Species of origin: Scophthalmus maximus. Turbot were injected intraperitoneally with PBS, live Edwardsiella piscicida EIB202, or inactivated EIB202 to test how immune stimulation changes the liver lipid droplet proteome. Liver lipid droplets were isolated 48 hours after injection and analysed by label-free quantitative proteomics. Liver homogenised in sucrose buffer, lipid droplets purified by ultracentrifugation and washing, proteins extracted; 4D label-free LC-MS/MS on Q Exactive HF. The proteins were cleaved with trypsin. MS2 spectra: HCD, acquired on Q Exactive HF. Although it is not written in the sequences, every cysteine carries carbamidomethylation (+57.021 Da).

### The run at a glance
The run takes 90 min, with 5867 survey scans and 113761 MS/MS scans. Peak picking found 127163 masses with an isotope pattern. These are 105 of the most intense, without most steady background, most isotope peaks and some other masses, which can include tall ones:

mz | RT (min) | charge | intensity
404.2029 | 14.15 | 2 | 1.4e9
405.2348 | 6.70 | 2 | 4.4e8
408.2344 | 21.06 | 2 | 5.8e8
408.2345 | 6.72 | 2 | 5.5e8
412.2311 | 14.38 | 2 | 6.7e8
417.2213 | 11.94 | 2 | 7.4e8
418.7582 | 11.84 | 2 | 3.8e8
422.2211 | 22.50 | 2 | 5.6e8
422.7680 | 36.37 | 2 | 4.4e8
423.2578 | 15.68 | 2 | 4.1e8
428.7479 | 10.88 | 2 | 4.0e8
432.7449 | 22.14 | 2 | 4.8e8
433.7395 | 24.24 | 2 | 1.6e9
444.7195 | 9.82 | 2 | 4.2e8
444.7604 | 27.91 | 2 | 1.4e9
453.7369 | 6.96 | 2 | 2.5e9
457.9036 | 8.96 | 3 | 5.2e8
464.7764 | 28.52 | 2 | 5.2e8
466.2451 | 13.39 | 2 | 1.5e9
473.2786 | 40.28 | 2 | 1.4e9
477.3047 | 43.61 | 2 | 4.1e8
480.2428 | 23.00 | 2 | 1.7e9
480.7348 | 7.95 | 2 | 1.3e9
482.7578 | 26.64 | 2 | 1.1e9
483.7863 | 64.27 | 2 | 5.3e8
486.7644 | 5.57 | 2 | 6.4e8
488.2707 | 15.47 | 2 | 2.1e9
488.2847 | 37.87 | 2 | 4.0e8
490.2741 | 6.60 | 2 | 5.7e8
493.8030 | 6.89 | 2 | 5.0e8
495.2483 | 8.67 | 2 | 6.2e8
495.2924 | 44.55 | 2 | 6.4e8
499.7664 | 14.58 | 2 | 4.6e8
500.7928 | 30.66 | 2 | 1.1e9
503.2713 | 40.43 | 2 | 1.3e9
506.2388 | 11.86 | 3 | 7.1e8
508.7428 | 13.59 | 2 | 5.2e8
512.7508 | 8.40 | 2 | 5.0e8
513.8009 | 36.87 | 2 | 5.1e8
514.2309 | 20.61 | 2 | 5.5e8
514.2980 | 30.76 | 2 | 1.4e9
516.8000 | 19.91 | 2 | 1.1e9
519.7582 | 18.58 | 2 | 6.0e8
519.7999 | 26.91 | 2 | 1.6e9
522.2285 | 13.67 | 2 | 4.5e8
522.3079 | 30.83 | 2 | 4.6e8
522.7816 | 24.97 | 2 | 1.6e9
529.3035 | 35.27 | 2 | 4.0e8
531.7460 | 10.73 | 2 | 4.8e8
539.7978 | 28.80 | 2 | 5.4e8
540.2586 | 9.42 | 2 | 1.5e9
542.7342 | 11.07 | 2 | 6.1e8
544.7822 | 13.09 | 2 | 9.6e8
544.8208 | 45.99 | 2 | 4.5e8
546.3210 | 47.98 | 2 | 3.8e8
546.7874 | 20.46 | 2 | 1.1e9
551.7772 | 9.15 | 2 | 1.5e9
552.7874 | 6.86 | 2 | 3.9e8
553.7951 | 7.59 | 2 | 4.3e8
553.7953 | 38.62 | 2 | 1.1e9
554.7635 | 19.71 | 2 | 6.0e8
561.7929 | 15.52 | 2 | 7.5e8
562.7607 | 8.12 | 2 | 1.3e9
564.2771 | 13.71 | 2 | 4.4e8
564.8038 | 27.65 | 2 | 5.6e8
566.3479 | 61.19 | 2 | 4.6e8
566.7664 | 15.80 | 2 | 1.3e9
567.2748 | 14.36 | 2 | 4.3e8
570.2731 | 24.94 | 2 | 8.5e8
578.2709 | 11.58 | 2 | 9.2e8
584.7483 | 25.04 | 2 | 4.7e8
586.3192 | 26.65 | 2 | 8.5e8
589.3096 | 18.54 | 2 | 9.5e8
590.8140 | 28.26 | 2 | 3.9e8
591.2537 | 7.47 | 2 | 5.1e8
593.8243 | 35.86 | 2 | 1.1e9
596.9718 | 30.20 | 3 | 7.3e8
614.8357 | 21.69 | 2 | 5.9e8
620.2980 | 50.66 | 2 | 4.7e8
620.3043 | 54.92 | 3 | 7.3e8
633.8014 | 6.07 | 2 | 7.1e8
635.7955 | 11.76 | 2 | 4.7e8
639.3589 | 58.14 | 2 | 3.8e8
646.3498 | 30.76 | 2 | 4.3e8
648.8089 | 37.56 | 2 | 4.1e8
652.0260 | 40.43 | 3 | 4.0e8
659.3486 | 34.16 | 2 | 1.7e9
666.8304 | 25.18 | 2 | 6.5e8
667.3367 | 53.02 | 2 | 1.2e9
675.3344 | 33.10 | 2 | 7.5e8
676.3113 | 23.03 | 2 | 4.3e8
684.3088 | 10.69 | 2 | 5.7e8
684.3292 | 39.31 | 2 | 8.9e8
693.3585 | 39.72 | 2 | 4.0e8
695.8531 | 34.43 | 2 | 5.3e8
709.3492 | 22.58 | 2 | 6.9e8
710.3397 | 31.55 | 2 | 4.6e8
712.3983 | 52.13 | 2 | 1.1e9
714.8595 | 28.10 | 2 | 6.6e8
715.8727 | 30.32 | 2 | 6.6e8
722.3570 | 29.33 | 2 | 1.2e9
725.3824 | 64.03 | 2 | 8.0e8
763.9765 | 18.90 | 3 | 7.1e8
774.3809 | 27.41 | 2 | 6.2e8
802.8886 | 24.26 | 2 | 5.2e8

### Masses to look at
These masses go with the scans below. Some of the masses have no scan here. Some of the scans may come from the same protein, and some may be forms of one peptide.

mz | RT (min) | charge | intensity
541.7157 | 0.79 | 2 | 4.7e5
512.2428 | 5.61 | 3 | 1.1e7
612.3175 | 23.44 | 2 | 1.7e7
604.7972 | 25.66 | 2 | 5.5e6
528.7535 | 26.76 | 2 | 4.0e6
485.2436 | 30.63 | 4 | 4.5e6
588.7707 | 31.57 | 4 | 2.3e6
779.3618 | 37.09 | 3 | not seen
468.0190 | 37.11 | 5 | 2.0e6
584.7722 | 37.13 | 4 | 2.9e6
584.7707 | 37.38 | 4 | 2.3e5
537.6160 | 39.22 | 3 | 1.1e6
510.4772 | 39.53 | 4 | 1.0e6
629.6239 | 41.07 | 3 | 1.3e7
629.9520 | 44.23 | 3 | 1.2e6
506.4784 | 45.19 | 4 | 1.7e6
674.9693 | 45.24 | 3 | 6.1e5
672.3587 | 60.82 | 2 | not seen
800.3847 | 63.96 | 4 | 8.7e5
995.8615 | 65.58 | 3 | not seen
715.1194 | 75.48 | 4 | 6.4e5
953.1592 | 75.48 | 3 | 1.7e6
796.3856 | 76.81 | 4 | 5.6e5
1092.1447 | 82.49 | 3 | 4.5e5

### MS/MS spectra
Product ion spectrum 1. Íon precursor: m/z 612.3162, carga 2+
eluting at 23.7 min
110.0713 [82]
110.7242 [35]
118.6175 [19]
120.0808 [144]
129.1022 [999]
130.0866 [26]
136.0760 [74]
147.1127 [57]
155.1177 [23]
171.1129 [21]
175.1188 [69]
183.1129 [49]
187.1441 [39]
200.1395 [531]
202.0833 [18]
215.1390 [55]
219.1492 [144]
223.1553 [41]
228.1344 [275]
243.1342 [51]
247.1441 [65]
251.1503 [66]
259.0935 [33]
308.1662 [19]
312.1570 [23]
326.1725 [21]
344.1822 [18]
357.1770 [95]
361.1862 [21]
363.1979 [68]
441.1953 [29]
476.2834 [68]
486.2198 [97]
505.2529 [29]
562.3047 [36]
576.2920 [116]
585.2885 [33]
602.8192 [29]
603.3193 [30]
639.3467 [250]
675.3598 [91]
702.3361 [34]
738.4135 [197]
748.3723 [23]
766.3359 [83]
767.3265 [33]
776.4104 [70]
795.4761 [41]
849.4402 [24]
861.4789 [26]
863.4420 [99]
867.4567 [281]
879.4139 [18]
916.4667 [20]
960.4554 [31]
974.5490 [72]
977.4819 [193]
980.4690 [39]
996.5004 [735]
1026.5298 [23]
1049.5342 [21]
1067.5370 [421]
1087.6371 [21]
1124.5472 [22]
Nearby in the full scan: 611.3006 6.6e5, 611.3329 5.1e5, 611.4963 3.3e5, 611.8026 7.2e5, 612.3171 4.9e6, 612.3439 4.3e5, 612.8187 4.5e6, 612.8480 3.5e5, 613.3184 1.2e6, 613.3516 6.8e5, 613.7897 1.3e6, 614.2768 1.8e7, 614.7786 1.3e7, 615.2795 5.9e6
Match: VFNSTVAQAMR, probability 99%
Marked peaks: y9 = 977.4819, imm. F = 120.0808, a2 = 219.1492, y5 = 576.2920, y8 = 863.4420, y6 = 675.3598, y7 = 776.4104, y1 = 175.1188, b2 = 247.1441, y9-NH3 = 960.4554, y4 = 505.2529, y10 = 1124.5472, b3 = 361.1862

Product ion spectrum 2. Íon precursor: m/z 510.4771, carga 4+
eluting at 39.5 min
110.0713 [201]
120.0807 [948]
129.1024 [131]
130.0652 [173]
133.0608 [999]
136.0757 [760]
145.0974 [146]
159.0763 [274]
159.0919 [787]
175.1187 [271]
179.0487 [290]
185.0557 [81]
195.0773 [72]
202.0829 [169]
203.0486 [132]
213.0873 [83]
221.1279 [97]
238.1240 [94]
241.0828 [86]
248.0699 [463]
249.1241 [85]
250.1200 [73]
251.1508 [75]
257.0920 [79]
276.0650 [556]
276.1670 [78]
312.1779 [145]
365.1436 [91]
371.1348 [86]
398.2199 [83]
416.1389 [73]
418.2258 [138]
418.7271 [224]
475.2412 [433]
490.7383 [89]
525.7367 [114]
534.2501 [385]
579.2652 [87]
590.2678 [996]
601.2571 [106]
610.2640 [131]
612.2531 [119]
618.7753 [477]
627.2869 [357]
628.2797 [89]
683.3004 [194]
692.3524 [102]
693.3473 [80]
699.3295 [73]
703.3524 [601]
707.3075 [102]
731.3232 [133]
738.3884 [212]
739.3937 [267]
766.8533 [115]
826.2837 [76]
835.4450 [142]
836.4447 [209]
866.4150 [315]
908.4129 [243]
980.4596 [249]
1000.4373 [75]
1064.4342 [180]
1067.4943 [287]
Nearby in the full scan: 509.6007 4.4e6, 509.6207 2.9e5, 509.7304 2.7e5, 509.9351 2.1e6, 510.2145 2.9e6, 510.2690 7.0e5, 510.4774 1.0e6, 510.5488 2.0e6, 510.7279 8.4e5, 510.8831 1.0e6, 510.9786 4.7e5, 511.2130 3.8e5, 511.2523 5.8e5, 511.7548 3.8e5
Match: EEFTAFLHPEEYDHM(ox)K, probability 90%
Marked peaks: imm. F = 120.0807, imm. Y = 136.0757, imm. H = 110.0713, y8 = 1064.4342, y11 2+ = 731.3232, y1-H2O = 129.1024, y12 2+ = 766.8533, y9 2+ = 601.2571, b6-H2O = 707.3075, b2-H2O = 241.0828, y8-CH4SO = 1000.4373, y11-CH4SO 2+ = 699.3295

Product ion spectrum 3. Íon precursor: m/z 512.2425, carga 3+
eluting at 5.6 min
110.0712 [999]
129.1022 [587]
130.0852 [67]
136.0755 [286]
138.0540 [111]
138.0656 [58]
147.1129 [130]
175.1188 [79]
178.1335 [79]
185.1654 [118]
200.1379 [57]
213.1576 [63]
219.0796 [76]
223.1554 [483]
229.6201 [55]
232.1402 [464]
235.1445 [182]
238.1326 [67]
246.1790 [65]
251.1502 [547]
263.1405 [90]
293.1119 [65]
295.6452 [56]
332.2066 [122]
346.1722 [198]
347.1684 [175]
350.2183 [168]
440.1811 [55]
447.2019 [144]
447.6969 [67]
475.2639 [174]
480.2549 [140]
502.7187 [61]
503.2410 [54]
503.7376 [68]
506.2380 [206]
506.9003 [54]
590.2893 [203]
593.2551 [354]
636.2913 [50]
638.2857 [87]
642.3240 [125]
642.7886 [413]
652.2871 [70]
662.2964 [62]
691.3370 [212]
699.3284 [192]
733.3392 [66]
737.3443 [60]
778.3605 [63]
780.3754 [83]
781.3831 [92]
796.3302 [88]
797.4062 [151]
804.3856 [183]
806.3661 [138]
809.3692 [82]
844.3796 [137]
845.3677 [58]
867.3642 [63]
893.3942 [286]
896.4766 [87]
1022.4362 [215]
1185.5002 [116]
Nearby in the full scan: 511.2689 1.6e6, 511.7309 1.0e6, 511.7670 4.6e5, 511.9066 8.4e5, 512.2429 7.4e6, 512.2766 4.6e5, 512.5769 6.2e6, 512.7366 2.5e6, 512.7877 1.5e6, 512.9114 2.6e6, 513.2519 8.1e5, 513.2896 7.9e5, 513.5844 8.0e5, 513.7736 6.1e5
Match: HLVYESDTDKDGR, probability 99%
Marked peaks: imm. H = 110.0712, b2 = 251.1502, a2 = 223.1554, y2 = 232.1402, y11 2+ = 642.7886, y10 2+ = 593.2551, y8 = 893.3942, imm. Y = 136.0755, y9 = 1022.4362, y6 = 691.3370, precursor-H2O 3+ = 506.2380, y5 = 590.2893, y6 2+ = 346.1722, y12 2+ = 699.3284, internal VY-CO = 235.1445, y3 = 347.1684, y4 = 475.2639, b3 = 350.2183, y8 2+ = 447.2019, y7 = 806.3661, b7 = 844.3796, b5 = 642.3240, b3-H2O = 332.2066, internal LV-CO = 185.1654, y10 = 1185.5002, internal VY = 263.1405, y1 = 175.1188, b11 2+ = 652.2871, y4 2+ = 238.1326, internal YE = 293.1119, internal LV = 213.1576, y9-H2O 2+ = 502.7187, y5 2+ = 295.6452, y4-NH3 2+ = 229.6201

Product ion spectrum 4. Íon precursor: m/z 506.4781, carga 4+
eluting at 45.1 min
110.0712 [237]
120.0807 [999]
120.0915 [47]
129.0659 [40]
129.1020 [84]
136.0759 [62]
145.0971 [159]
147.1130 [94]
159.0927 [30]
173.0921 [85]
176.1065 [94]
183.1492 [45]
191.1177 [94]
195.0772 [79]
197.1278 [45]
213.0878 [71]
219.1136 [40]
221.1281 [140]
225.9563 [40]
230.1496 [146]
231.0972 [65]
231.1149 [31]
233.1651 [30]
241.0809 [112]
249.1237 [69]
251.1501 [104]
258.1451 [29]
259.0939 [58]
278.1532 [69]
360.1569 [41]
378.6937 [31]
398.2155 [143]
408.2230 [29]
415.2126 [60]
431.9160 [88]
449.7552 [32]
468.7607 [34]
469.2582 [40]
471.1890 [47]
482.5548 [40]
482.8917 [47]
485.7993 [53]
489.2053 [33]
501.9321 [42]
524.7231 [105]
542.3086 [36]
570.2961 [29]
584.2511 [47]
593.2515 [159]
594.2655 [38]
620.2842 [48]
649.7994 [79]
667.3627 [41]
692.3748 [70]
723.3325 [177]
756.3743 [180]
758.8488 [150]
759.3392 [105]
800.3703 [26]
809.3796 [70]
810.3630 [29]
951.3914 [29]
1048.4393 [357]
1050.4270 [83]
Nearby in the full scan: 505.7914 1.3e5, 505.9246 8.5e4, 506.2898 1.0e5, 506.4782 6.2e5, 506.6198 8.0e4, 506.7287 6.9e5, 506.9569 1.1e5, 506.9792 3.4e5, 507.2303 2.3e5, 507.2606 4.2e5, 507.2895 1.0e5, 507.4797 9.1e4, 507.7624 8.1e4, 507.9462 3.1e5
Against scan 2, this peptide measures about 16.00 Da lighter. Moved by the same mass, divided by the ion's charge: that scan's y8 to 1048.4393, y9 2+ to 593.2515, y11 2+ to 723.3325, y12 2+ to 758.8488.
Match: EEFTAFLHPEEYDHMK, probability 99%
Marked peaks: imm. F = 120.0807, y8 = 1048.4393, imm. H = 110.0712, y11 2+ = 723.3325, internal TA-CO = 145.0971, y9 2+ = 593.2515, y12 2+ = 758.8488, internal FT-CO = 221.1281, b2-H2O = 241.0809, y8 2+ = 524.7231, internal LH = 251.1501, y1 = 147.1130, internal AF-CO = 191.1177, internal TA = 173.0921, y1-H2O = 129.1020, y10 2+ = 649.7994, y13 2+ = 809.3796, y2 = 278.1532, internal FT = 249.1237, a2 = 231.0972, imm. Y = 136.0759, y3 = 415.2126, b2 = 259.0939, y11 3+ 13C = 482.8917, y9-H2O 2+ = 584.2511, internal AFLH = 469.2582, y11 3+ = 482.5548, internal AF = 219.1136, b4-H2O = 489.2053, internal FT-H2O = 231.1149, y7 = 951.3914, y13-H2O 2+ = 800.3703

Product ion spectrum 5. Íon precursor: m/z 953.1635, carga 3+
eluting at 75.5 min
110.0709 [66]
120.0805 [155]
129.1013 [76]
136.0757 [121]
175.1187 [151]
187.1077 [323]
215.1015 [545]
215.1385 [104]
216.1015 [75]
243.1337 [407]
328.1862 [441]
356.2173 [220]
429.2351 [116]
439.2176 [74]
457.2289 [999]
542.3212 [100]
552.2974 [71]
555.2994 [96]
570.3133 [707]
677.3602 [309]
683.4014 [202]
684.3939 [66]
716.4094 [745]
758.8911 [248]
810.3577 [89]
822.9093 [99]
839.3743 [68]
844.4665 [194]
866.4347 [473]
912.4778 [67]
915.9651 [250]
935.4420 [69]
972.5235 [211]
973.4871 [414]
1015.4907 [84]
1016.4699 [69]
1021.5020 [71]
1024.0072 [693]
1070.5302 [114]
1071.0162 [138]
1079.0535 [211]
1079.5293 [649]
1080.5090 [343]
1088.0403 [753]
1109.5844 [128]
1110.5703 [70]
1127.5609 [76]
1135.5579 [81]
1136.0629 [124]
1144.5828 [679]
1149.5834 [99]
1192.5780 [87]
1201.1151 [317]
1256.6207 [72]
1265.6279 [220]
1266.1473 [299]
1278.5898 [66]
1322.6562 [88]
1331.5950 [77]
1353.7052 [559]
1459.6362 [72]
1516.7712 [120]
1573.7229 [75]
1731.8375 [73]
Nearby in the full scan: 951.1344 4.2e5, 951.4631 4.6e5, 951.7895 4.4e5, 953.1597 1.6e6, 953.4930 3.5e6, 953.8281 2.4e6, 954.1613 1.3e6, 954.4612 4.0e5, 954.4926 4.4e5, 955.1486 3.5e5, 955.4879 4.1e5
Match: DVIELIQTDVSQYPFHQQPPAYLR, probability 90%
Marked peaks: b4 = 457.2289, y18 2+ = 1088.0403, y6 = 716.4094, b5 = 570.3133, y17 2+ = 1024.0072, y19 2+ = 1144.5828, y18-NH3 2+ = 1079.5293, y11 = 1353.7052, b2 = 215.1015, y14 2+ = 866.4347, b3 = 328.1862, y16 2+ = 973.4871, internal IE = 243.1337, a2 = 187.1077, y20 2+ = 1201.1151, y11 2+ = 677.3602, y15 2+ = 915.9651, y12 2+ = 758.8911, y21 2+ = 1265.6279, internal IEL = 356.2173, y8 = 972.5235, b6 = 683.4014, y7 = 844.4665, imm. F = 120.0805, y1 = 175.1187, y9 = 1109.5844, y19-NH3 2+ = 1136.0629, imm. Y = 136.0757, y12 = 1516.7712, a4 = 429.2351, internal IE-CO = 215.1385, a5 = 542.3212, y13 2+ = 822.9093, y9 2+ = 555.2994, y17-NH3 2+ = 1015.4907, y19-H2O 2+ = 1135.5579, b4-H2O = 439.2176, y14 = 1731.8375, y21-H2O 2+ = 1256.6207, b5-H2O = 552.2974, imm. H = 110.0709

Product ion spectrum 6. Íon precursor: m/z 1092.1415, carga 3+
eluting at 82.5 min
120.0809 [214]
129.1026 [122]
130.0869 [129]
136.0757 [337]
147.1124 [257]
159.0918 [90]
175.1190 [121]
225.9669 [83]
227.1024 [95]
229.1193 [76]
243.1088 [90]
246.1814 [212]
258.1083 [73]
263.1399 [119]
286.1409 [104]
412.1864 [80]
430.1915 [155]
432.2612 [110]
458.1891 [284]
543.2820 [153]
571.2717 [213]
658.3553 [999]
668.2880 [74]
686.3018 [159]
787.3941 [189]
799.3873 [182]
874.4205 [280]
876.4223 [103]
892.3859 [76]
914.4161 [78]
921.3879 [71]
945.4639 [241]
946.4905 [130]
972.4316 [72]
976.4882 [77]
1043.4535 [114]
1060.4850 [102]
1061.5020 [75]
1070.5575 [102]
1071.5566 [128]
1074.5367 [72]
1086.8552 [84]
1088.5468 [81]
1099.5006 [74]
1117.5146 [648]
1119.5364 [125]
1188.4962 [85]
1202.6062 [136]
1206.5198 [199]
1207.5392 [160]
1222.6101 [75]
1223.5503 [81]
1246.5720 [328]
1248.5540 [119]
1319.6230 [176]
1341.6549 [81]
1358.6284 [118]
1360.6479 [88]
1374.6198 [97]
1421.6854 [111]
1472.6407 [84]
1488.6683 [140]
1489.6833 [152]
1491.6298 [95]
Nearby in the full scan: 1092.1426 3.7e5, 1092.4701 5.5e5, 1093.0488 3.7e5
Match: N(deam)GDGLIDLDEYIGDMYNQEGDASEPEWVK isolated at M+1, probability 90%
Marked peaks: y5 = 658.3553, y10 = 1117.5146, imm. Y = 136.0757, y11 = 1246.5720, b5 = 458.1891, y7 = 874.4205, y1 = 147.1124, y8 = 945.4639, b6 = 571.2717, y2 = 246.1814, b11 = 1206.5198, y6 = 787.3941, b8 = 799.3873, b12 = 1319.6230, b7 = 686.3018, a5 = 430.1915, y4-H2O = 543.2820, y13 13C = 1489.6833, y13 = 1488.6683, y1-NH3 = 130.0869, y1-H2O = 129.1026, b13-H2O = 1358.6284, b10 = 1043.4535, y3 = 432.2612, internal DGL = 286.1409, y9 = 1060.4850, y12 = 1374.6198, b14 = 1491.6298, internal EP = 227.1024, internal NQ = 243.1088, imm. W = 159.0918, b11-H2O = 1188.4962, b9 = 914.4161, internal ID = 229.1193, b7-H2O = 668.2880, y10-H2O = 1099.5006, internal QE = 258.1083

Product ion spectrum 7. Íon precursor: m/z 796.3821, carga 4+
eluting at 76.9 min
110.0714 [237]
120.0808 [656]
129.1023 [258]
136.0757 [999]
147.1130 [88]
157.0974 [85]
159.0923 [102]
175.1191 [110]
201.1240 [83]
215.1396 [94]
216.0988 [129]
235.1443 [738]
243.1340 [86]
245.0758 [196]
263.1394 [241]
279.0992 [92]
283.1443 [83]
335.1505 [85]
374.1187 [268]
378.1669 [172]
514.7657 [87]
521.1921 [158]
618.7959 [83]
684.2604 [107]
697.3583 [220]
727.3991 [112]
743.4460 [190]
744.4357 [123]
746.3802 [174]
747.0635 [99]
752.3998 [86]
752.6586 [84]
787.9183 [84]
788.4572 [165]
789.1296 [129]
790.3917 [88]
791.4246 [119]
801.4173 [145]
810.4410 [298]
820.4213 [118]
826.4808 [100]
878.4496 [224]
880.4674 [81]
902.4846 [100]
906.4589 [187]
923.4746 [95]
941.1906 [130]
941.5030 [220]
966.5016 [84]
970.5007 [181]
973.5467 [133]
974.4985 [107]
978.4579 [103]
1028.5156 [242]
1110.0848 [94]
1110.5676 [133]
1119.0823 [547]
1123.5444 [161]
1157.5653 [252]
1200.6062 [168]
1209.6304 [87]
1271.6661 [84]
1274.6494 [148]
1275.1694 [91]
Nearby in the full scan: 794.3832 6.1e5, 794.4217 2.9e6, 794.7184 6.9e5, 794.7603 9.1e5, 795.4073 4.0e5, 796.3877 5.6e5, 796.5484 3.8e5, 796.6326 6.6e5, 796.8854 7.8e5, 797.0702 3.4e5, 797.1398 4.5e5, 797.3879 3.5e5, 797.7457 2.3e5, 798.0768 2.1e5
Match: VYDEEFYPTVHLGNTFLESMLDQHGLK, probability 90%
Marked peaks: imm. Y = 136.0757, a2 = 235.1443, imm. F = 120.0808, y20 2+ = 1119.0823, y7 = 810.4410, internal DEE = 374.1187, y1-H2O = 129.1023, y10 = 1157.5653, y9 = 1028.5156, b2 = 263.1394, imm. H = 110.0714, y6 = 697.3583, y8 = 941.5030, internal DE = 245.0758, y17 2+ = 970.5007, y20 3+ = 746.3802, b3 = 378.1669, y21 2+ = 1200.6062, internal DEEF = 521.1921, y20-NH3 2+ = 1110.5676, internal NT = 216.0988, y8-H2O = 923.4746, y20-H2O 2+ = 1110.0848, internal LE-CO = 215.1396, internal YD = 279.0992, y1 = 147.1130, y9 2+ = 514.7657, internal LE = 243.1340, internal TV = 201.1240

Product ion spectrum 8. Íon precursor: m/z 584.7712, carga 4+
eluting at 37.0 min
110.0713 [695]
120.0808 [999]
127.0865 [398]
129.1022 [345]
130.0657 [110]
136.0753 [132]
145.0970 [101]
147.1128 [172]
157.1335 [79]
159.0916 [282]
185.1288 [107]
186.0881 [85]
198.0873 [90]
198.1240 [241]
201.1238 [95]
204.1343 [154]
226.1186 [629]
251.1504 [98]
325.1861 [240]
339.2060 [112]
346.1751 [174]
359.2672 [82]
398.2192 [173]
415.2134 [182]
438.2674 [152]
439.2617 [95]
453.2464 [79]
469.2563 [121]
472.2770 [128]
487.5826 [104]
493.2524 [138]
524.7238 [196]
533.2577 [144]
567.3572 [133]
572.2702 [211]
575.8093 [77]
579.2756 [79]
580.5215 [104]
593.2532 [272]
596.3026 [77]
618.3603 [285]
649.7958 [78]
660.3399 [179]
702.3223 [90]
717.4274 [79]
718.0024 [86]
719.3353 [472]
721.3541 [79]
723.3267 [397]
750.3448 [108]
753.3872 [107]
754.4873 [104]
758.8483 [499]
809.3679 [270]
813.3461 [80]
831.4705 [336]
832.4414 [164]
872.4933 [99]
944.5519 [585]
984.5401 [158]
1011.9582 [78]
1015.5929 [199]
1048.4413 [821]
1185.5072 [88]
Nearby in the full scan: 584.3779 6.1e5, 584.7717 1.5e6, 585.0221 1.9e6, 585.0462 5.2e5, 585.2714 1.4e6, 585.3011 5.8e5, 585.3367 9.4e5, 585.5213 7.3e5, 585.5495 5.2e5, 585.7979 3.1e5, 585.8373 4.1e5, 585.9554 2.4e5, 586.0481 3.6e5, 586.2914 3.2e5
Against scan 4, the neutral mass is about 313.17 Da heavier. Recurring here: scan 4's y3, y8, y8 2+, y9 2+, y10 2+, y11 2+, y12 2+ and y13 2+. Shifted by that mass: that scan's b2 to 572.2702 (b5 here).
Match: ANKEEFTAFLHPEEYDHMK, probability 99%
Marked peaks: imm. F = 120.0808, y8 = 1048.4413, imm. H = 110.0713, y12 2+ = 758.8483, b6 = 719.3353, y11 2+ = 723.3267, y1-H2O = 129.1022, y9 2+ = 593.2532, y13 2+ = 809.3679, b5 = 572.2702, y8 2+ = 524.7238, y3 = 415.2134, internal FLH = 398.2192, y1 = 147.1128, imm. Y = 136.0753, internal AFLH = 469.2563, precursor-NH3 4+ = 580.5215, internal LH = 251.1504, y9 = 1185.5072, b2 = 186.0881, y16 2+ = 1011.9582, y10 2+ = 649.7958

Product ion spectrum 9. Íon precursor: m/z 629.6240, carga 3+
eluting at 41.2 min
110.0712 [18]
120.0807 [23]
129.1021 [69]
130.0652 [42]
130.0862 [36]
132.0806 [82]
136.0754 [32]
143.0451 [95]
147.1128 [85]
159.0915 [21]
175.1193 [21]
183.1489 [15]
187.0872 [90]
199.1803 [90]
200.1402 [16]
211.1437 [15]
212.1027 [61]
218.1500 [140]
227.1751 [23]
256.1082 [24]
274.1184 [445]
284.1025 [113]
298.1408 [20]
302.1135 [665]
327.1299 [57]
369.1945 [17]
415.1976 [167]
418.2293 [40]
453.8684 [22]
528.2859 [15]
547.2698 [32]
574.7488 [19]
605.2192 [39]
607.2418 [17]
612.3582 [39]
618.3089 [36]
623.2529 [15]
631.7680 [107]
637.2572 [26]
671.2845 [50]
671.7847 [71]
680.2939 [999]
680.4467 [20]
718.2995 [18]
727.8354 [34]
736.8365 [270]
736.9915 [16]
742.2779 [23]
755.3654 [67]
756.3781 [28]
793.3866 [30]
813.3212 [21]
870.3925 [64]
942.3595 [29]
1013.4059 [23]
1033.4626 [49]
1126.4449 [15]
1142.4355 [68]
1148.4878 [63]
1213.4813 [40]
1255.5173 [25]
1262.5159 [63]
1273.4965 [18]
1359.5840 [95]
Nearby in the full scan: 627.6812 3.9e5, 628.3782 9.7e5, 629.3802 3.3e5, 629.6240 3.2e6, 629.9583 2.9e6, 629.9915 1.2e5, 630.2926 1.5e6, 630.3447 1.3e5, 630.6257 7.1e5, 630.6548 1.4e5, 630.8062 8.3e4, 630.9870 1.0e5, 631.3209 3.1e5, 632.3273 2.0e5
Match: DWILPNDYDHAEAEAK, probability 99%
Marked peaks: y12 2+ = 680.2939, b2 = 302.1135, a2 = 274.1184, y13 2+ = 736.8365, b3 = 415.1976, y2 = 218.1500, b2-H2O = 284.1025, y11 2+ = 631.7680, y12 = 1359.5840, internal IL-CO = 199.1803, y1 = 147.1128, y12-NH3 2+ = 671.7847, y1-H2O = 129.1021, y7 = 755.3654, y8 = 870.3925, y11 = 1262.5159, y10 = 1148.4878, internal PN = 212.1027, internal PND = 327.1299, y12-H2O 2+ = 671.2845, y9 = 1033.4626, y4 = 418.2293, internal PNDYD = 605.2192, y1-NH3 = 130.0862, y6 = 618.3089, y13-H2O 2+ = 727.8354, imm. Y = 136.0754, y5 = 547.2698, y14 2+ = 793.3866, internal IL = 227.1751, internal PNDYDH = 742.2779, imm. W = 159.0915, y10 2+ = 574.7488, imm. H = 110.0712, y2-H2O = 200.1402, internal LP-CO = 183.1489, internal LP = 211.1437, b4 = 528.2859, y11-NH3 2+ = 623.2529

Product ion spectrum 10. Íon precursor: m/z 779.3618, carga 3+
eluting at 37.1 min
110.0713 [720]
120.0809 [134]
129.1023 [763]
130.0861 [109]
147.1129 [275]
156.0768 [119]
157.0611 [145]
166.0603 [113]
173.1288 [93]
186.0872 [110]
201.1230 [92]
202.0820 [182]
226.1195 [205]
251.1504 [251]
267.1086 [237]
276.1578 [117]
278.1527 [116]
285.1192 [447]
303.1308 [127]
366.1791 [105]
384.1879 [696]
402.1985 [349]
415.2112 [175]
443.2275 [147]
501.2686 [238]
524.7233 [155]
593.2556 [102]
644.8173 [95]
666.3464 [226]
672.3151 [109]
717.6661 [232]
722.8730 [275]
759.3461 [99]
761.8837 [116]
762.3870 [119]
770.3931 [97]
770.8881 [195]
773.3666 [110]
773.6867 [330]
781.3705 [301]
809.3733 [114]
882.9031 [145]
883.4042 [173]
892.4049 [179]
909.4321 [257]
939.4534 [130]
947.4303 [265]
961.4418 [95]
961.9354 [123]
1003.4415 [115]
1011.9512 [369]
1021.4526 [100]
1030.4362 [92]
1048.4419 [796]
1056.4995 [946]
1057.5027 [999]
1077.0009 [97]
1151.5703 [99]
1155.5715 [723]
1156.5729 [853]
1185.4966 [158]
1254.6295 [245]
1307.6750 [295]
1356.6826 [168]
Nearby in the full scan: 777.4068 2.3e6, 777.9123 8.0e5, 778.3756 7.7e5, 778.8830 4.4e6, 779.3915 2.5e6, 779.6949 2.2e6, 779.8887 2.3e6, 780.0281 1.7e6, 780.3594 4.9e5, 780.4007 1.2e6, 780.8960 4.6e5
The same neutral mass as scan 8, at another charge and at about the same time. Shared peaks include scan 8's y1, y3, y8, y8 2+, y9, y9 2+, y13 2+ and y16 2+.
Match: ANKEEFTAFLHPEEYDHMK, probability 99%
Marked peaks: y8 = 1048.4419, y1-H2O = 129.1023, imm. H = 110.0713, y16 2+ = 1011.9512, precursor-NH3 3+ = 773.6867, y1 = 147.1129, y15 2+ = 947.4303, y17 3+ = 717.6661, y3 = 415.2112, y14 2+ 13C = 883.4042, y9 = 1185.4966, y8 2+ = 524.7233, b4 = 443.2275, y14 2+ = 882.9031, imm. F = 120.0809, b16 2+ 13C = 961.9354, y2 = 278.1527, y16-NH3 2+ = 1003.4415, y13 2+ = 809.3733, precursor-H2O 3+ = 773.3666, b2 = 186.0872, y1-NH3 = 130.0861, y9 2+ = 593.2556, b9-NH3 = 1021.4526, b10 = 1151.5703, b11 2+ = 644.8173, b16 2+ = 961.4418, y8-H2O = 1030.4362

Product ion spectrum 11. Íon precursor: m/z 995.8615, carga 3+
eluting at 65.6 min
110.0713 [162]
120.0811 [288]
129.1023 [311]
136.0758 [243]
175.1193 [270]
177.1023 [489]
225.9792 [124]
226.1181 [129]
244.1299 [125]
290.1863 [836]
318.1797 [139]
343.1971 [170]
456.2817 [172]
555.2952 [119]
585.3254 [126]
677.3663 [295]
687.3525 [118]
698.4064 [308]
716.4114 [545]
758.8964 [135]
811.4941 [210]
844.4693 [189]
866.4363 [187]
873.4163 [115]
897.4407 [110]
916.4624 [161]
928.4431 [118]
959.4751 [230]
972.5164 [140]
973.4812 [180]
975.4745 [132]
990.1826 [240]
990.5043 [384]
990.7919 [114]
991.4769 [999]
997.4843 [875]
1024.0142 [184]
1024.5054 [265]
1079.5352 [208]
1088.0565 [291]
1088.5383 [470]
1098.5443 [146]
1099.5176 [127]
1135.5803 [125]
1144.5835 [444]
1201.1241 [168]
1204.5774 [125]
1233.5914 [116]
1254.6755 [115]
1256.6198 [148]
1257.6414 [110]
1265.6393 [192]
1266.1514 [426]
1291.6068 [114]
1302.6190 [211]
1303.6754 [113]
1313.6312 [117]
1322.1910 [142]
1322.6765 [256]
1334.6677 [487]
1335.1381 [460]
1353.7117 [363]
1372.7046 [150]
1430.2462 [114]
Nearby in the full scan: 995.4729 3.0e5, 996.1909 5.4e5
Against scan 5, this peptide measures about 128.09 Da heavier. Shared peaks include scan 5's y11 2+, y12 2+, y14 2+, y16 2+, y17 2+, y19 2+, y20 2+ and y21 2+. Moved by the same mass: scan 5's b2 to 343.1971 (b3 here), b3 to 456.2817 (b4 here), b4 to 585.3254 (b5 here), b5 to 698.4064 (b6 here), b6 to 811.4941 (b7 here).
Match: KDVIELIQTDVSQYPFHQQPPAYLR, probability 90%
Marked peaks: y6 = 716.4114, y19 2+ = 1144.5835, y21 2+ 13C = 1266.1514, y11 = 1353.7117, b6 = 698.4064, y11 2+ = 677.3663, imm. F = 120.0811, y1 = 175.1193, imm. Y = 136.0758, precursor-NH3 3+ = 990.1826, b7 = 811.4941, y18-NH3 2+ = 1079.5352, y21 2+ = 1265.6393, y7 = 844.4693, y14 2+ = 866.4363, y17 2+ = 1024.0142, y16 2+ = 973.4812, b4 = 456.2817, b3 = 343.1971, y20 2+ = 1201.1241, imm. H = 110.0713, y21-H2O 2+ = 1256.6198, y22 2+ = 1322.1910, y8 = 972.5164, y12 2+ = 758.8964, b2-H2O = 226.1181, b5 = 585.3254, b2 = 244.1299, b19 2+ = 1135.5803, y9 2+ = 555.2952

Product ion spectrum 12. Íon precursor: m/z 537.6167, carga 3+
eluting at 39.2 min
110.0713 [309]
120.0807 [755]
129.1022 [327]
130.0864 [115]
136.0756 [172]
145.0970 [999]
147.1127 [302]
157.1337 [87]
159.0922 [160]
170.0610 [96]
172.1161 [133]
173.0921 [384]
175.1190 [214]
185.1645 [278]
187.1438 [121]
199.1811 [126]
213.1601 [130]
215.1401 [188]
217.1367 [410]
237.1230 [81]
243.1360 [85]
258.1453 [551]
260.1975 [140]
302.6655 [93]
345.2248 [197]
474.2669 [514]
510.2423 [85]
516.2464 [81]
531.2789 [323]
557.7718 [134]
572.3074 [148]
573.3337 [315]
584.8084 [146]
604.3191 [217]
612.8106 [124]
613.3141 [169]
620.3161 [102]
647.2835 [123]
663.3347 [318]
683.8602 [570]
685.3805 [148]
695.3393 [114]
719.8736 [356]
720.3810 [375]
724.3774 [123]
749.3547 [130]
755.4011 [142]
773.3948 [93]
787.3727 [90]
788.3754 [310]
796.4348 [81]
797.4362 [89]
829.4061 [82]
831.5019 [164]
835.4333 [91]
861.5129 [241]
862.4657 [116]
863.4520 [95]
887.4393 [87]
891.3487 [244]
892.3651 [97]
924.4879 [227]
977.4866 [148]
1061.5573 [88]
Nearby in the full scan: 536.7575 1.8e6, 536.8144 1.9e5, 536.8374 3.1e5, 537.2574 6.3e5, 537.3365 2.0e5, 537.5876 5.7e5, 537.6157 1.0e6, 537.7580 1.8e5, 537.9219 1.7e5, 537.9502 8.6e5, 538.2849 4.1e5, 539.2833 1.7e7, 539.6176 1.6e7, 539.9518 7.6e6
Match: TAITYHQFNQFLK, probability 99%
Marked peaks: a2 = 145.0970, imm. F = 120.0807, b2 = 173.0921, y11 2+ 13C = 720.3810, y11 2+ = 719.8736, y1-H2O = 129.1022, y8 2+ = 531.2789, y10 2+ = 663.3347, imm. H = 110.0713, y1 = 147.1127, y7 = 924.4879, imm. Y = 136.0756, y9 2+ 13C = 613.3141, y12 2+ = 755.4011, y2 = 260.1975, y9 2+ = 612.8106, y1-NH3 = 130.0864, y8 = 1061.5573, y6 = 796.4348

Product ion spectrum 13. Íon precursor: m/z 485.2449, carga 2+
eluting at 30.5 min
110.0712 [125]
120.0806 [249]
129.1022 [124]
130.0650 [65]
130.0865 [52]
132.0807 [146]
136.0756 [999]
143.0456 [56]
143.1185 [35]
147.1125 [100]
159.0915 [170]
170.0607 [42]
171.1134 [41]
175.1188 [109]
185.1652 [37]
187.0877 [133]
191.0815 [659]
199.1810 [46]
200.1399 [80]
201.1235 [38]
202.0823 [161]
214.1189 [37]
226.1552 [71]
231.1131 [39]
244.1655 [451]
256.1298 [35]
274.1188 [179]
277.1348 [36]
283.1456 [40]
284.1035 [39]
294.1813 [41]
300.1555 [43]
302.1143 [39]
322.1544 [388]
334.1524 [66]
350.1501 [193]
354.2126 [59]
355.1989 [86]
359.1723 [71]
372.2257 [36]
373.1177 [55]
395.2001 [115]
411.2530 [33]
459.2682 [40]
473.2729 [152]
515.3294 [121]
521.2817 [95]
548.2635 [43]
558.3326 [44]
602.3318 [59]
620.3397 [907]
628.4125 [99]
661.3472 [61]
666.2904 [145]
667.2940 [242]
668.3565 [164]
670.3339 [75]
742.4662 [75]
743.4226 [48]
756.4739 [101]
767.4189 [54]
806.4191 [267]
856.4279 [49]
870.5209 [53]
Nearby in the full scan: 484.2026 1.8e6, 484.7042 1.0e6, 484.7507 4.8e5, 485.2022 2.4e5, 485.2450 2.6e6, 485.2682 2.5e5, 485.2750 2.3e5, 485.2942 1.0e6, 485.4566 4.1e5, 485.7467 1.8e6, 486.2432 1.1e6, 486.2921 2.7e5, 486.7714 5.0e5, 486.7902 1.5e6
Match: YWFTQPK, probability 98%
Marked peaks: imm. Y = 136.0756, y5 = 620.3397, y2 = 244.1655, a2 = 322.1544, y6 = 806.4191, imm. F = 120.0806, b2 = 350.1501, imm. W = 159.0915, y4 = 473.2729, y1-H2O = 129.1022, y6-NH3 2+ = 395.2001, y1 = 147.1125, y3-NH3 = 355.1989, y2-H2O = 226.1552, internal WF = 334.1524, y5-H2O = 602.3318, y3-H2O = 354.2126, y1-NH3 = 130.0865, y3 = 372.2257

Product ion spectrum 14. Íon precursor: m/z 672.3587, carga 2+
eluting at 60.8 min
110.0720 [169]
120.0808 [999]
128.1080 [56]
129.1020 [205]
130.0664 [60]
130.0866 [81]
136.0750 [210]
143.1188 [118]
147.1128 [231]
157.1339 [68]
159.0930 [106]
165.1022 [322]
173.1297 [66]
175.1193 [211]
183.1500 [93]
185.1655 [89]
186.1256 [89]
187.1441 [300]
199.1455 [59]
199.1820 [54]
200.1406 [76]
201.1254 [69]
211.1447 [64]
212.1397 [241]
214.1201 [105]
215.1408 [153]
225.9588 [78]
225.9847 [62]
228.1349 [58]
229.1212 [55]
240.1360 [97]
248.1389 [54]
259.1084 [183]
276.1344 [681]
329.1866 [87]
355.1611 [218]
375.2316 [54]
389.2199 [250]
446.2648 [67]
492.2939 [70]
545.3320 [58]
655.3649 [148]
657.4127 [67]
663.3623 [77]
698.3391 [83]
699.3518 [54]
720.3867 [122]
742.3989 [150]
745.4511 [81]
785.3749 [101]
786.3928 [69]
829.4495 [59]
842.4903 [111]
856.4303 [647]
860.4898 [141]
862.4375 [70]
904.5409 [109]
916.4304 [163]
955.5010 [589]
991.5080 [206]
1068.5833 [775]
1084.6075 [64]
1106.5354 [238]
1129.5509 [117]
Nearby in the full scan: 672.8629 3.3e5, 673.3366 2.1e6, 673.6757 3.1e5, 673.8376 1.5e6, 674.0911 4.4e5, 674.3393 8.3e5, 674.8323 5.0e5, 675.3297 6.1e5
Match: FQLVNSYGLFR, probability 99%
Marked peaks: imm. F = 120.0808, y9 = 1068.5833, b2 = 276.1344, y7 = 856.4303, y8 = 955.5010, b3 = 389.2199, y1 = 175.1193, imm. Y = 136.0750, b2-NH3 = 259.1084, y6 = 742.3989, y5 = 655.3649, internal VN = 214.1201, internal VN-CO = 186.1256, precursor-H2O 2+ = 663.3623, y4 = 492.2939, a2 = 248.1389

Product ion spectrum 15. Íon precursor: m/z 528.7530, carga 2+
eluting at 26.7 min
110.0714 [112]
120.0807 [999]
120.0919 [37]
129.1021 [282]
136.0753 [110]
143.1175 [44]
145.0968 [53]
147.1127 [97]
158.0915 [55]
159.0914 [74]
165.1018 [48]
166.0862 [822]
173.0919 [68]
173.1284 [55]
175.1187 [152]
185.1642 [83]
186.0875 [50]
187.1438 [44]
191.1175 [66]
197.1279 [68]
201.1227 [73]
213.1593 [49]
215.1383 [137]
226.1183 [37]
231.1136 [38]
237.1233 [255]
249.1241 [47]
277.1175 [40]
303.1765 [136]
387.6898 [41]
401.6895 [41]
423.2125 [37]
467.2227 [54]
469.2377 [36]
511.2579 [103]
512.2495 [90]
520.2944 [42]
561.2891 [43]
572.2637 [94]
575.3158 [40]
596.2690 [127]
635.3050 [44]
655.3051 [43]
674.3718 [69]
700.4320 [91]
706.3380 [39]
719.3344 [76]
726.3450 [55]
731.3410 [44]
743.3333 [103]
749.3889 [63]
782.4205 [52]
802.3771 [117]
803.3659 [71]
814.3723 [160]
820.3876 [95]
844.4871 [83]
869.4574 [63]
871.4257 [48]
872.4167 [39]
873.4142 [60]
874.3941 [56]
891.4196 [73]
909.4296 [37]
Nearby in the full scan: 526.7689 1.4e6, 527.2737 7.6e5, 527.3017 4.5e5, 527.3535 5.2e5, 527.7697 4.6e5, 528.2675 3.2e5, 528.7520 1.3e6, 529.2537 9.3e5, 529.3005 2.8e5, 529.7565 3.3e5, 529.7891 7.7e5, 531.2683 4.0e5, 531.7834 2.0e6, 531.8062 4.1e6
Against scan 8, the neutral mass is about 1279.56 Da lighter. The peaks in common include scan 8's b2, b5 and b6.
Match: ANKEEFTAF, probability 99%
Marked peaks: imm. F = 120.0807, y1 = 166.0862, y2 = 237.1233, y5-H2O = 596.2690, b7-H2O = 802.3771, y6 = 743.3333, b7 = 820.3876, b5 = 572.2637, b6 = 719.3344, b8 = 891.4196, b7-NH3 = 803.3659, internal TA = 173.0919, b8-H2O = 873.4142, b8-NH3 = 874.3941, a2 = 158.0915, y4-H2O = 467.2227, internal TA-CO = 145.0968, b2 = 186.0875, y7 = 871.4257, internal FT = 249.1241, b7-H2O 2+ = 401.6895, internal EF = 277.1175, internal FT-H2O = 231.1136

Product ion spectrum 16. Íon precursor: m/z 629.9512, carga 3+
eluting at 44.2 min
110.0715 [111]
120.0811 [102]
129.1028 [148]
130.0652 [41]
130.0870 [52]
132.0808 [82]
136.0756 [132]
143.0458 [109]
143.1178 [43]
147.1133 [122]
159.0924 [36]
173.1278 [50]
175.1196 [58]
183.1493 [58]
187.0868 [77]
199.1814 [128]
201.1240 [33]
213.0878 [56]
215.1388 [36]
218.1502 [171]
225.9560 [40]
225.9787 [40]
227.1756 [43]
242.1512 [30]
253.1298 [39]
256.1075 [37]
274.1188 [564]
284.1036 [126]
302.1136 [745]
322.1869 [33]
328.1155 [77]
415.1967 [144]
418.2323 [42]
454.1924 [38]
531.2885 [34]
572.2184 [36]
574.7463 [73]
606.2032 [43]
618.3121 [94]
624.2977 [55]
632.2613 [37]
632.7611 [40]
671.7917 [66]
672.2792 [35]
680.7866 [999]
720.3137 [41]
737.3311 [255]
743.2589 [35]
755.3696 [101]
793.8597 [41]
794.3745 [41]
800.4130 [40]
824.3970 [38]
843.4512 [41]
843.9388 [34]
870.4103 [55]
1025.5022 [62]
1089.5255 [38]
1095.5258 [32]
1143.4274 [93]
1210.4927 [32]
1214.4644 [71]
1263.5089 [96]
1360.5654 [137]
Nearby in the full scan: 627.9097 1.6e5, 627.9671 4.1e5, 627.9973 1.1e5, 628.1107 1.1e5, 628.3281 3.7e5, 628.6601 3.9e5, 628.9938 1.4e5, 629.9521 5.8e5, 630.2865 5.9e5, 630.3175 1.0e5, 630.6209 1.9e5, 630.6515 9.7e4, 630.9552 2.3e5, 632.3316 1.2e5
Compared with scan 9, this peptide measures about 0.98 Da heavier. Recurring here: that scan's b2, b3, y1, y2, y4, y6, y7 and y10 2+. Shifted by that mass, divided by the ion's charge: scan 9's y11 to 1263.5089, y11 2+ to 632.2613, y12 to 1360.5654, y12 2+ to 680.7866, y13 2+ to 737.3311.
Match: DWILPN(deam)DYDHAEAEAK, probability 99%
Marked peaks: y12 2+ = 680.7866, b2 = 302.1136, a2 = 274.1188, y13 2+ = 737.3311, y2 = 218.1502, y1-H2O = 129.1028, b3 = 415.1967, y12 = 1360.5654, imm. Y = 136.0756, internal IL-CO = 199.1814, b2-H2O = 284.1036, y1 = 147.1133, imm. H = 110.0715, y7 = 755.3696, y11 = 1263.5089, y6 = 618.3121, internal PN(deam)D = 328.1155, y10 2+ = 574.7463, internal PN(deam) = 213.0878, y1-NH3 = 130.0870, internal IL = 227.1756, internal PN(deam)DYD = 606.2032, y4 = 418.2323, y11 2+ 13C = 632.7611, y11 2+ = 632.2613, imm. W = 159.0924, y12-NH3 2+ = 672.2792, internal PN(deam)DYDH = 743.2589, y2-NH3 = 201.1240

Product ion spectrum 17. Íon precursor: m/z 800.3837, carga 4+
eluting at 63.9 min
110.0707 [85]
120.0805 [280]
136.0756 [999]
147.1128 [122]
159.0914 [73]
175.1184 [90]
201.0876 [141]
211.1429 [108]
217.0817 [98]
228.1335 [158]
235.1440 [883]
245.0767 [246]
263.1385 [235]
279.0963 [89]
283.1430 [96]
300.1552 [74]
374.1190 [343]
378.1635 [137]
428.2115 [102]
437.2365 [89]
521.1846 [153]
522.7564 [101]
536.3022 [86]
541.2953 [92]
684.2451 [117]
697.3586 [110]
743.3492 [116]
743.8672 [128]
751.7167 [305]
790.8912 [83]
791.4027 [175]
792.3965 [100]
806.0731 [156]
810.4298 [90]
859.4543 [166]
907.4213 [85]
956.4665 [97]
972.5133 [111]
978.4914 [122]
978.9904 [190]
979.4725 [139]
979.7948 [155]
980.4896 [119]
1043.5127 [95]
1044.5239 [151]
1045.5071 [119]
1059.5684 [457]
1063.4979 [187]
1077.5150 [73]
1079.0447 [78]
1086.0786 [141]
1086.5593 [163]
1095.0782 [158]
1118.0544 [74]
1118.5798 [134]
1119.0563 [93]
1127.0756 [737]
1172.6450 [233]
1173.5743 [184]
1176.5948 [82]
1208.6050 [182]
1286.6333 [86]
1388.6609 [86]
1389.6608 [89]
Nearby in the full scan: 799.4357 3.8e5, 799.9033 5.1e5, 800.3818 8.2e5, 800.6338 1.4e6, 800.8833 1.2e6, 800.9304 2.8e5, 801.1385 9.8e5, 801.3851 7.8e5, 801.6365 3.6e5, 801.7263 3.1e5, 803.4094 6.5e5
Relative to scan 7, the neutral mass is about 16.01 Da heavier. Shared peaks include that scan's b2, b3, y1 and y6. Moved by the same mass, divided by the ion's charge: scan 7's y9 to 1044.5239, y9 2+ to 522.7564, y10 to 1173.5743, y17 2+ to 978.4914, y20 2+ to 1127.0756.
Match: VYDEEFYPTVHLGNTFLESM(ox)LDQHGLK, probability 90%
Marked peaks: imm. Y = 136.0756, a2 = 235.1440, y20 2+ = 1127.0756, internal DEE = 374.1190, y20 3+ = 751.7167, imm. F = 120.0805, internal DE = 245.0767, b2 = 263.1385, y17 2+ 13C = 978.9904, y10 = 1173.5743, y21 2+ = 1208.6050, y20-CH4SO 2+ = 1095.0782, y21 3+ = 806.0731, y9 = 1044.5239, y25 3+ = 979.4725, b3 = 378.1635, y17 2+ = 978.4914, y1 = 147.1128, y6 = 697.3586, y9 2+ = 522.7564, internal ES = 217.0817, internal YD = 279.0963, y11 = 1286.6333, imm. H = 110.0707, y20-H2O 2+ = 1118.0544

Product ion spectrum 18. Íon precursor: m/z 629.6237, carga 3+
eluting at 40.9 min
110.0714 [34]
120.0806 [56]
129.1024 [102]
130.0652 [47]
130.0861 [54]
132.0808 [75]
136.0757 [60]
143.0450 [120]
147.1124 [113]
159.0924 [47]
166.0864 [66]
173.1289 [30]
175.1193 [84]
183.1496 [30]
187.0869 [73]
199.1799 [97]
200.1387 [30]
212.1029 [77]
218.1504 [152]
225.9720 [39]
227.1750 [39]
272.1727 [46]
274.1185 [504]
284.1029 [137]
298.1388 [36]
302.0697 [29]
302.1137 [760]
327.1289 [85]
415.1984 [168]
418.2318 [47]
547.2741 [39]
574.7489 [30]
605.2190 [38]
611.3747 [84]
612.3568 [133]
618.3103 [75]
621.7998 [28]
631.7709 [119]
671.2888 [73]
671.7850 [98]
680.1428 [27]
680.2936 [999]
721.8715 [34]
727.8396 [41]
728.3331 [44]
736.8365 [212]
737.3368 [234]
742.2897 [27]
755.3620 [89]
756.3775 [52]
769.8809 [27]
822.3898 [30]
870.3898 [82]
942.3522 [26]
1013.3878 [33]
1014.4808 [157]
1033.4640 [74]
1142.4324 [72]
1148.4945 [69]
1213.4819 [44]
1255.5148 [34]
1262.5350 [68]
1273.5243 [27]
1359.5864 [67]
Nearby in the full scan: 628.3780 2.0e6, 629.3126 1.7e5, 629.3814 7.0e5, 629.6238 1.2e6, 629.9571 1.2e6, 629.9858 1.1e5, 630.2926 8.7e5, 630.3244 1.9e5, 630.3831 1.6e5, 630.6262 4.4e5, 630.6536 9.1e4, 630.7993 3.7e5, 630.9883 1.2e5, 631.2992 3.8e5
The same precursor as scan 9 and at about the same time. Recurring here: that scan's y9, y10, y10 2+, y11, y11 2+, y12, y12 2+ and y13 2+.
Match: DWILPNDYDHAEAEAK, probability 99%
Marked peaks: y12 2+ = 680.2936, b2 = 302.1137, a2 = 274.1185, y13 2+ 13C = 737.3368, y13 2+ = 736.8365, b3 = 415.1984, y2 = 218.1504, b2-H2O = 284.1029, y11 2+ = 631.7709, y1 = 147.1124, y1-H2O = 129.1024, y12-NH3 2+ = 671.7850, internal IL-CO = 199.1799, y7 = 755.3620, internal PND = 327.1289, y8 = 870.3898, internal PN = 212.1029, y6 = 618.3103, y9 = 1033.4640, y12-H2O 2+ = 671.2888, y10 = 1148.4945, y11 = 1262.5350, y12 = 1359.5864, imm. Y = 136.0757, y1-NH3 = 130.0861, imm. W = 159.0924, y4 = 418.2318, y13-NH3 2+ = 728.3331, y13-H2O 2+ = 727.8396, y5 = 547.2741, internal IL = 227.1750, internal PNDYD = 605.2190, imm. H = 110.0714, y10 2+ = 574.7489, y2-H2O = 200.1387

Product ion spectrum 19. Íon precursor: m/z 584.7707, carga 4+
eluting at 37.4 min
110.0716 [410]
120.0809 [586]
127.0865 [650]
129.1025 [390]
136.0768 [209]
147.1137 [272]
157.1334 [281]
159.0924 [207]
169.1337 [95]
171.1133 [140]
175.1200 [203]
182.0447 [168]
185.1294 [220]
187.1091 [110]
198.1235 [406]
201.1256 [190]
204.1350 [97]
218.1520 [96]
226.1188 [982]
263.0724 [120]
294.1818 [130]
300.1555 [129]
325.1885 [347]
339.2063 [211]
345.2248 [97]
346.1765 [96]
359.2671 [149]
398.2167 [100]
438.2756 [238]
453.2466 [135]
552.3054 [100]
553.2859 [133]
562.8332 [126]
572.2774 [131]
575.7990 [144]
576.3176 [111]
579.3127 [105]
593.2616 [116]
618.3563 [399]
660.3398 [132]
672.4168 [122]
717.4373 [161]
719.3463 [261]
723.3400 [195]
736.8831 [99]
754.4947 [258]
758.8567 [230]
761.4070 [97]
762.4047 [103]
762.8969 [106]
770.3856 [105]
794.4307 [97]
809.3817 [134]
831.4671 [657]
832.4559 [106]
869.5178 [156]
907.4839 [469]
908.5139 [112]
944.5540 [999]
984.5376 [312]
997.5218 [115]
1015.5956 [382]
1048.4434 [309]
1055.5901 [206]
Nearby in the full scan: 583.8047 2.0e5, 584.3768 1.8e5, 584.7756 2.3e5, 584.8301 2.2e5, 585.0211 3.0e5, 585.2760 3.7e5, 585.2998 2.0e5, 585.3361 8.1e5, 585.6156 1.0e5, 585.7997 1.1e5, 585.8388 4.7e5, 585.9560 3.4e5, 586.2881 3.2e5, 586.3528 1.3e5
The same precursor as scan 8 and at about the same time. Recurring here: that scan's b5, b6, y1, y8, y9 2+, y11 2+, y12 2+ and y13 2+.
Match: ANKEEFTAFLHPEEYDHMK, probability 90%
Marked peaks: imm. F = 120.0809, imm. H = 110.0716, y1-H2O = 129.1025, y8 = 1048.4434, y1 = 147.1137, b6 = 719.3463, y12 2+ = 758.8567, imm. Y = 136.0768, y11 2+ = 723.3400, y13 2+ = 809.3817, b5 = 572.2774, y9 2+ = 593.2616

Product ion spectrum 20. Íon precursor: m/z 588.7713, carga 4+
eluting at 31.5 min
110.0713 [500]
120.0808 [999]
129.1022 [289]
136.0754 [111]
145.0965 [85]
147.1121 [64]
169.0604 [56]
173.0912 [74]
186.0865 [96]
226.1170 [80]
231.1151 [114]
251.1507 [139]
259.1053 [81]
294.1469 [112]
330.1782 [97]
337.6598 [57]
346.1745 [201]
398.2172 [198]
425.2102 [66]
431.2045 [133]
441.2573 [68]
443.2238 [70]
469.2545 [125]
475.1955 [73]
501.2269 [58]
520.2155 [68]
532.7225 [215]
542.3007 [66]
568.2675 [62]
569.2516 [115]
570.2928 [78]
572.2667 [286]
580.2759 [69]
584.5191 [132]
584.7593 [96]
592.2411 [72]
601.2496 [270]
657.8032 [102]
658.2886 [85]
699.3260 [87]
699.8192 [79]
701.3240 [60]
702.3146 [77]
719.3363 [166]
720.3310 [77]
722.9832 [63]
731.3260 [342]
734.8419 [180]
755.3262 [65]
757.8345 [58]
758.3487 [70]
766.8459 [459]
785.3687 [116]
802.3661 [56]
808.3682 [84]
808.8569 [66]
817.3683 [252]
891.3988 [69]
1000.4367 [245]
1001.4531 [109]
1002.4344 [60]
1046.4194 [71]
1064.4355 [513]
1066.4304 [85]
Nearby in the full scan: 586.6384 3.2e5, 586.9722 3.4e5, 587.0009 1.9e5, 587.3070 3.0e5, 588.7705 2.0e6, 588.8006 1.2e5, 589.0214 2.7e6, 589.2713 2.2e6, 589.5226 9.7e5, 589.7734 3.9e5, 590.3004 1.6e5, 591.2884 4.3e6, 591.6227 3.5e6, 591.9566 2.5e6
Compared with scan 10, the neutral mass is about 15.99 Da heavier. Recurring here: that scan's b2, b4 and y1. Shifted by that mass, divided by the ion's charge: scan 10's y2 to 294.1469, y3 to 431.2045, y8 to 1064.4355, y8 2+ to 532.7225, y9 2+ to 601.2496.
Match: ANKEEFTAFLHPEEYDHM(ox)K, probability 99%
Marked peaks: imm. F = 120.0808, y8 = 1064.4355, imm. H = 110.0713, y12 2+ = 766.8459, y11 2+ = 731.3260, y1-H2O = 129.1022, b5 = 572.2667, y9 2+ = 601.2496, y13 2+ = 817.3683, y8-CH4SO = 1000.4367, y8 2+ = 532.7225, internal FLH = 398.2172, y12-CH4SO 2+ = 734.8419, b6 = 719.3363, internal LH = 251.1507, y3 = 431.2045, precursor-NH3 4+ = 584.5191, internal AFLH = 469.2545, y13-CH4SO 2+ = 785.3687, y9-CH4SO 2+ = 569.2516, y2 = 294.1469, imm. Y = 136.0754, b2 = 186.0865, y11-CH4SO 2+ = 699.3260, internal TA-CO = 145.0965, y13-H2O 2+ = 808.3682, b6-NH3 = 702.3146, internal TA = 173.0912, y7-H2O 2+ = 475.1955, y9-H2O 2+ = 592.2411, y8-H2O = 1046.4194, b4 = 443.2238, y13-NH3 2+ = 808.8569, b4-H2O = 425.2102, y1 = 147.1121, b6-H2O = 701.3240, internal NKEE = 501.2269, y12-H2O 2+ = 757.8345, b2-NH3 = 169.0604, b7-H2O = 802.3661

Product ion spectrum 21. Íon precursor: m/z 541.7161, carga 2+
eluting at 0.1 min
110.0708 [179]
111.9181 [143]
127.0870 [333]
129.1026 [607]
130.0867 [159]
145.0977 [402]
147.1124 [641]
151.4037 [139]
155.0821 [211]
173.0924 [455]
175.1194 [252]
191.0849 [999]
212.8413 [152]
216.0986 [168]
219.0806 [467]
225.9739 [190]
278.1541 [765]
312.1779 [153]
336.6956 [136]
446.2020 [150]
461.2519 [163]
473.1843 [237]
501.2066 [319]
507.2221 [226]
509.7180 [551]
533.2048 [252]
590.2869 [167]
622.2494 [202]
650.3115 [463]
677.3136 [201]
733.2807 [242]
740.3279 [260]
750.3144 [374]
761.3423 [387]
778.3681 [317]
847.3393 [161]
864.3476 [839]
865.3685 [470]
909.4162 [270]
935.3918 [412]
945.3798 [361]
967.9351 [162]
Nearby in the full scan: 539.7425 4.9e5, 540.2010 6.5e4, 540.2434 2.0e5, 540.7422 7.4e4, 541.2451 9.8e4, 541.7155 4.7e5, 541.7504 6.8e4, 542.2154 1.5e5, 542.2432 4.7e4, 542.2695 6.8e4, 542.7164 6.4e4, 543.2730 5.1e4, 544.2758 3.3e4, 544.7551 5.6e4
Match: M(ox)ANQDNDMK, probability 99%
Marked peaks: a2 = 191.0849, y7 = 864.3476, y2 = 278.1541, y1 = 147.1124, y1-H2O = 129.1026, precursor-CH4SO 2+ = 509.7180, b2 = 219.0806, y8 = 935.3918, y6 = 750.3144, precursor-NH3 2+ = 533.2048, y6-NH3 = 733.2807, y4 = 507.2221, b2-CH4SO = 155.0821, y5 = 622.2494, y7-NH3 = 847.3393, y1-NH3 = 130.0867

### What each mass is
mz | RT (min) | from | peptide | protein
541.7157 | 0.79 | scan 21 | M(ox)ANQDNDMK | calub
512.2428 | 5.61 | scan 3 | HLVYESDTDKDGR | calub
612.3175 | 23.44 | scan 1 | VFNSTVAQAMR | Lipase maturation factor 2 (A0A2U9BYM4)
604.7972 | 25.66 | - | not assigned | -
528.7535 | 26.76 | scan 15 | ANKEEFTAF | calub
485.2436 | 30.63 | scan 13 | YWFTQPK | Lipase maturation factor 2 (A0A2U9BYM4)
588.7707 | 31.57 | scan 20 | ANKEEFTAFLHPEEYDHM(ox)K | calub
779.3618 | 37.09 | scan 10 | ANKEEFTAFLHPEEYDHMK | calub
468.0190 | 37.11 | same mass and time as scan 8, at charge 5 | ANKEEFTAFLHPEEYDHMK | calub
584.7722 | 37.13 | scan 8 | ANKEEFTAFLHPEEYDHMK | calub
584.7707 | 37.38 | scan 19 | ANKEEFTAFLHPEEYDHMK | calub
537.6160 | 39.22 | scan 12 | TAITYHQFNQFLK | Lipase maturation factor 2 (A0A2U9BYM4)
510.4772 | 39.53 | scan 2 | EEFTAFLHPEEYDHM(ox)K | calub
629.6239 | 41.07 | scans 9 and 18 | DWILPNDYDHAEAEAK | calub
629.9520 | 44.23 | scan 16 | DWILPN(deam)DYDHAEAEAK | calub
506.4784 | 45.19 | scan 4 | EEFTAFLHPEEYDHMK | calub
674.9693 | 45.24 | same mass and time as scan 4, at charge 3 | EEFTAFLHPEEYDHMK | calub
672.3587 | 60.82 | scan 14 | FQLVNSYGLFR | Lipase maturation factor 2 (A0A2U9BYM4)
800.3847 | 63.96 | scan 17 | VYDEEFYPTVHLGNTFLESM(ox)LDQHGLK | Lipase maturation factor 2 (A0A2U9BYM4)
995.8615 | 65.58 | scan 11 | KDVIELIQTDVSQYPFHQQPPAYLR | Lipase maturation factor 2 (A0A2U9BYM4)
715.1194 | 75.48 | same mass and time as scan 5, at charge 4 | DVIELIQTDVSQYPFHQQPPAYLR | Lipase maturation factor 2 (A0A2U9BYM4)
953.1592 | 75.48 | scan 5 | DVIELIQTDVSQYPFHQQPPAYLR | Lipase maturation factor 2 (A0A2U9BYM4)
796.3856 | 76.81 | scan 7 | VYDEEFYPTVHLGNTFLESMLDQHGLK | Lipase maturation factor 2 (A0A2U9BYM4)
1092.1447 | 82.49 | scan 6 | N(deam)GDGLIDLDEYIGDMYNQEGDASEPEWVK isolated at M+1 | calub

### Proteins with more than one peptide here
- Scans 1, 5, 7, 11, 12, 13, 14 and 17: 7 peptides of Lipase maturation factor 2 (SMAX5B_010108, A0A2U9BYM4). These scans cover residues 135-147, 231-241, 319-343, 349-355, 368-394 and 402-412 of its 532 residues.
- Scans 2, 3, 4, 6, 8, 9, 10, 15, 16, 18, 19, 20 and 21: 7 peptides of Calumenin b (calub, A0A2U9BW86). These scans cover residues 162-189, 203-231 and 256-284 of its 315 residues.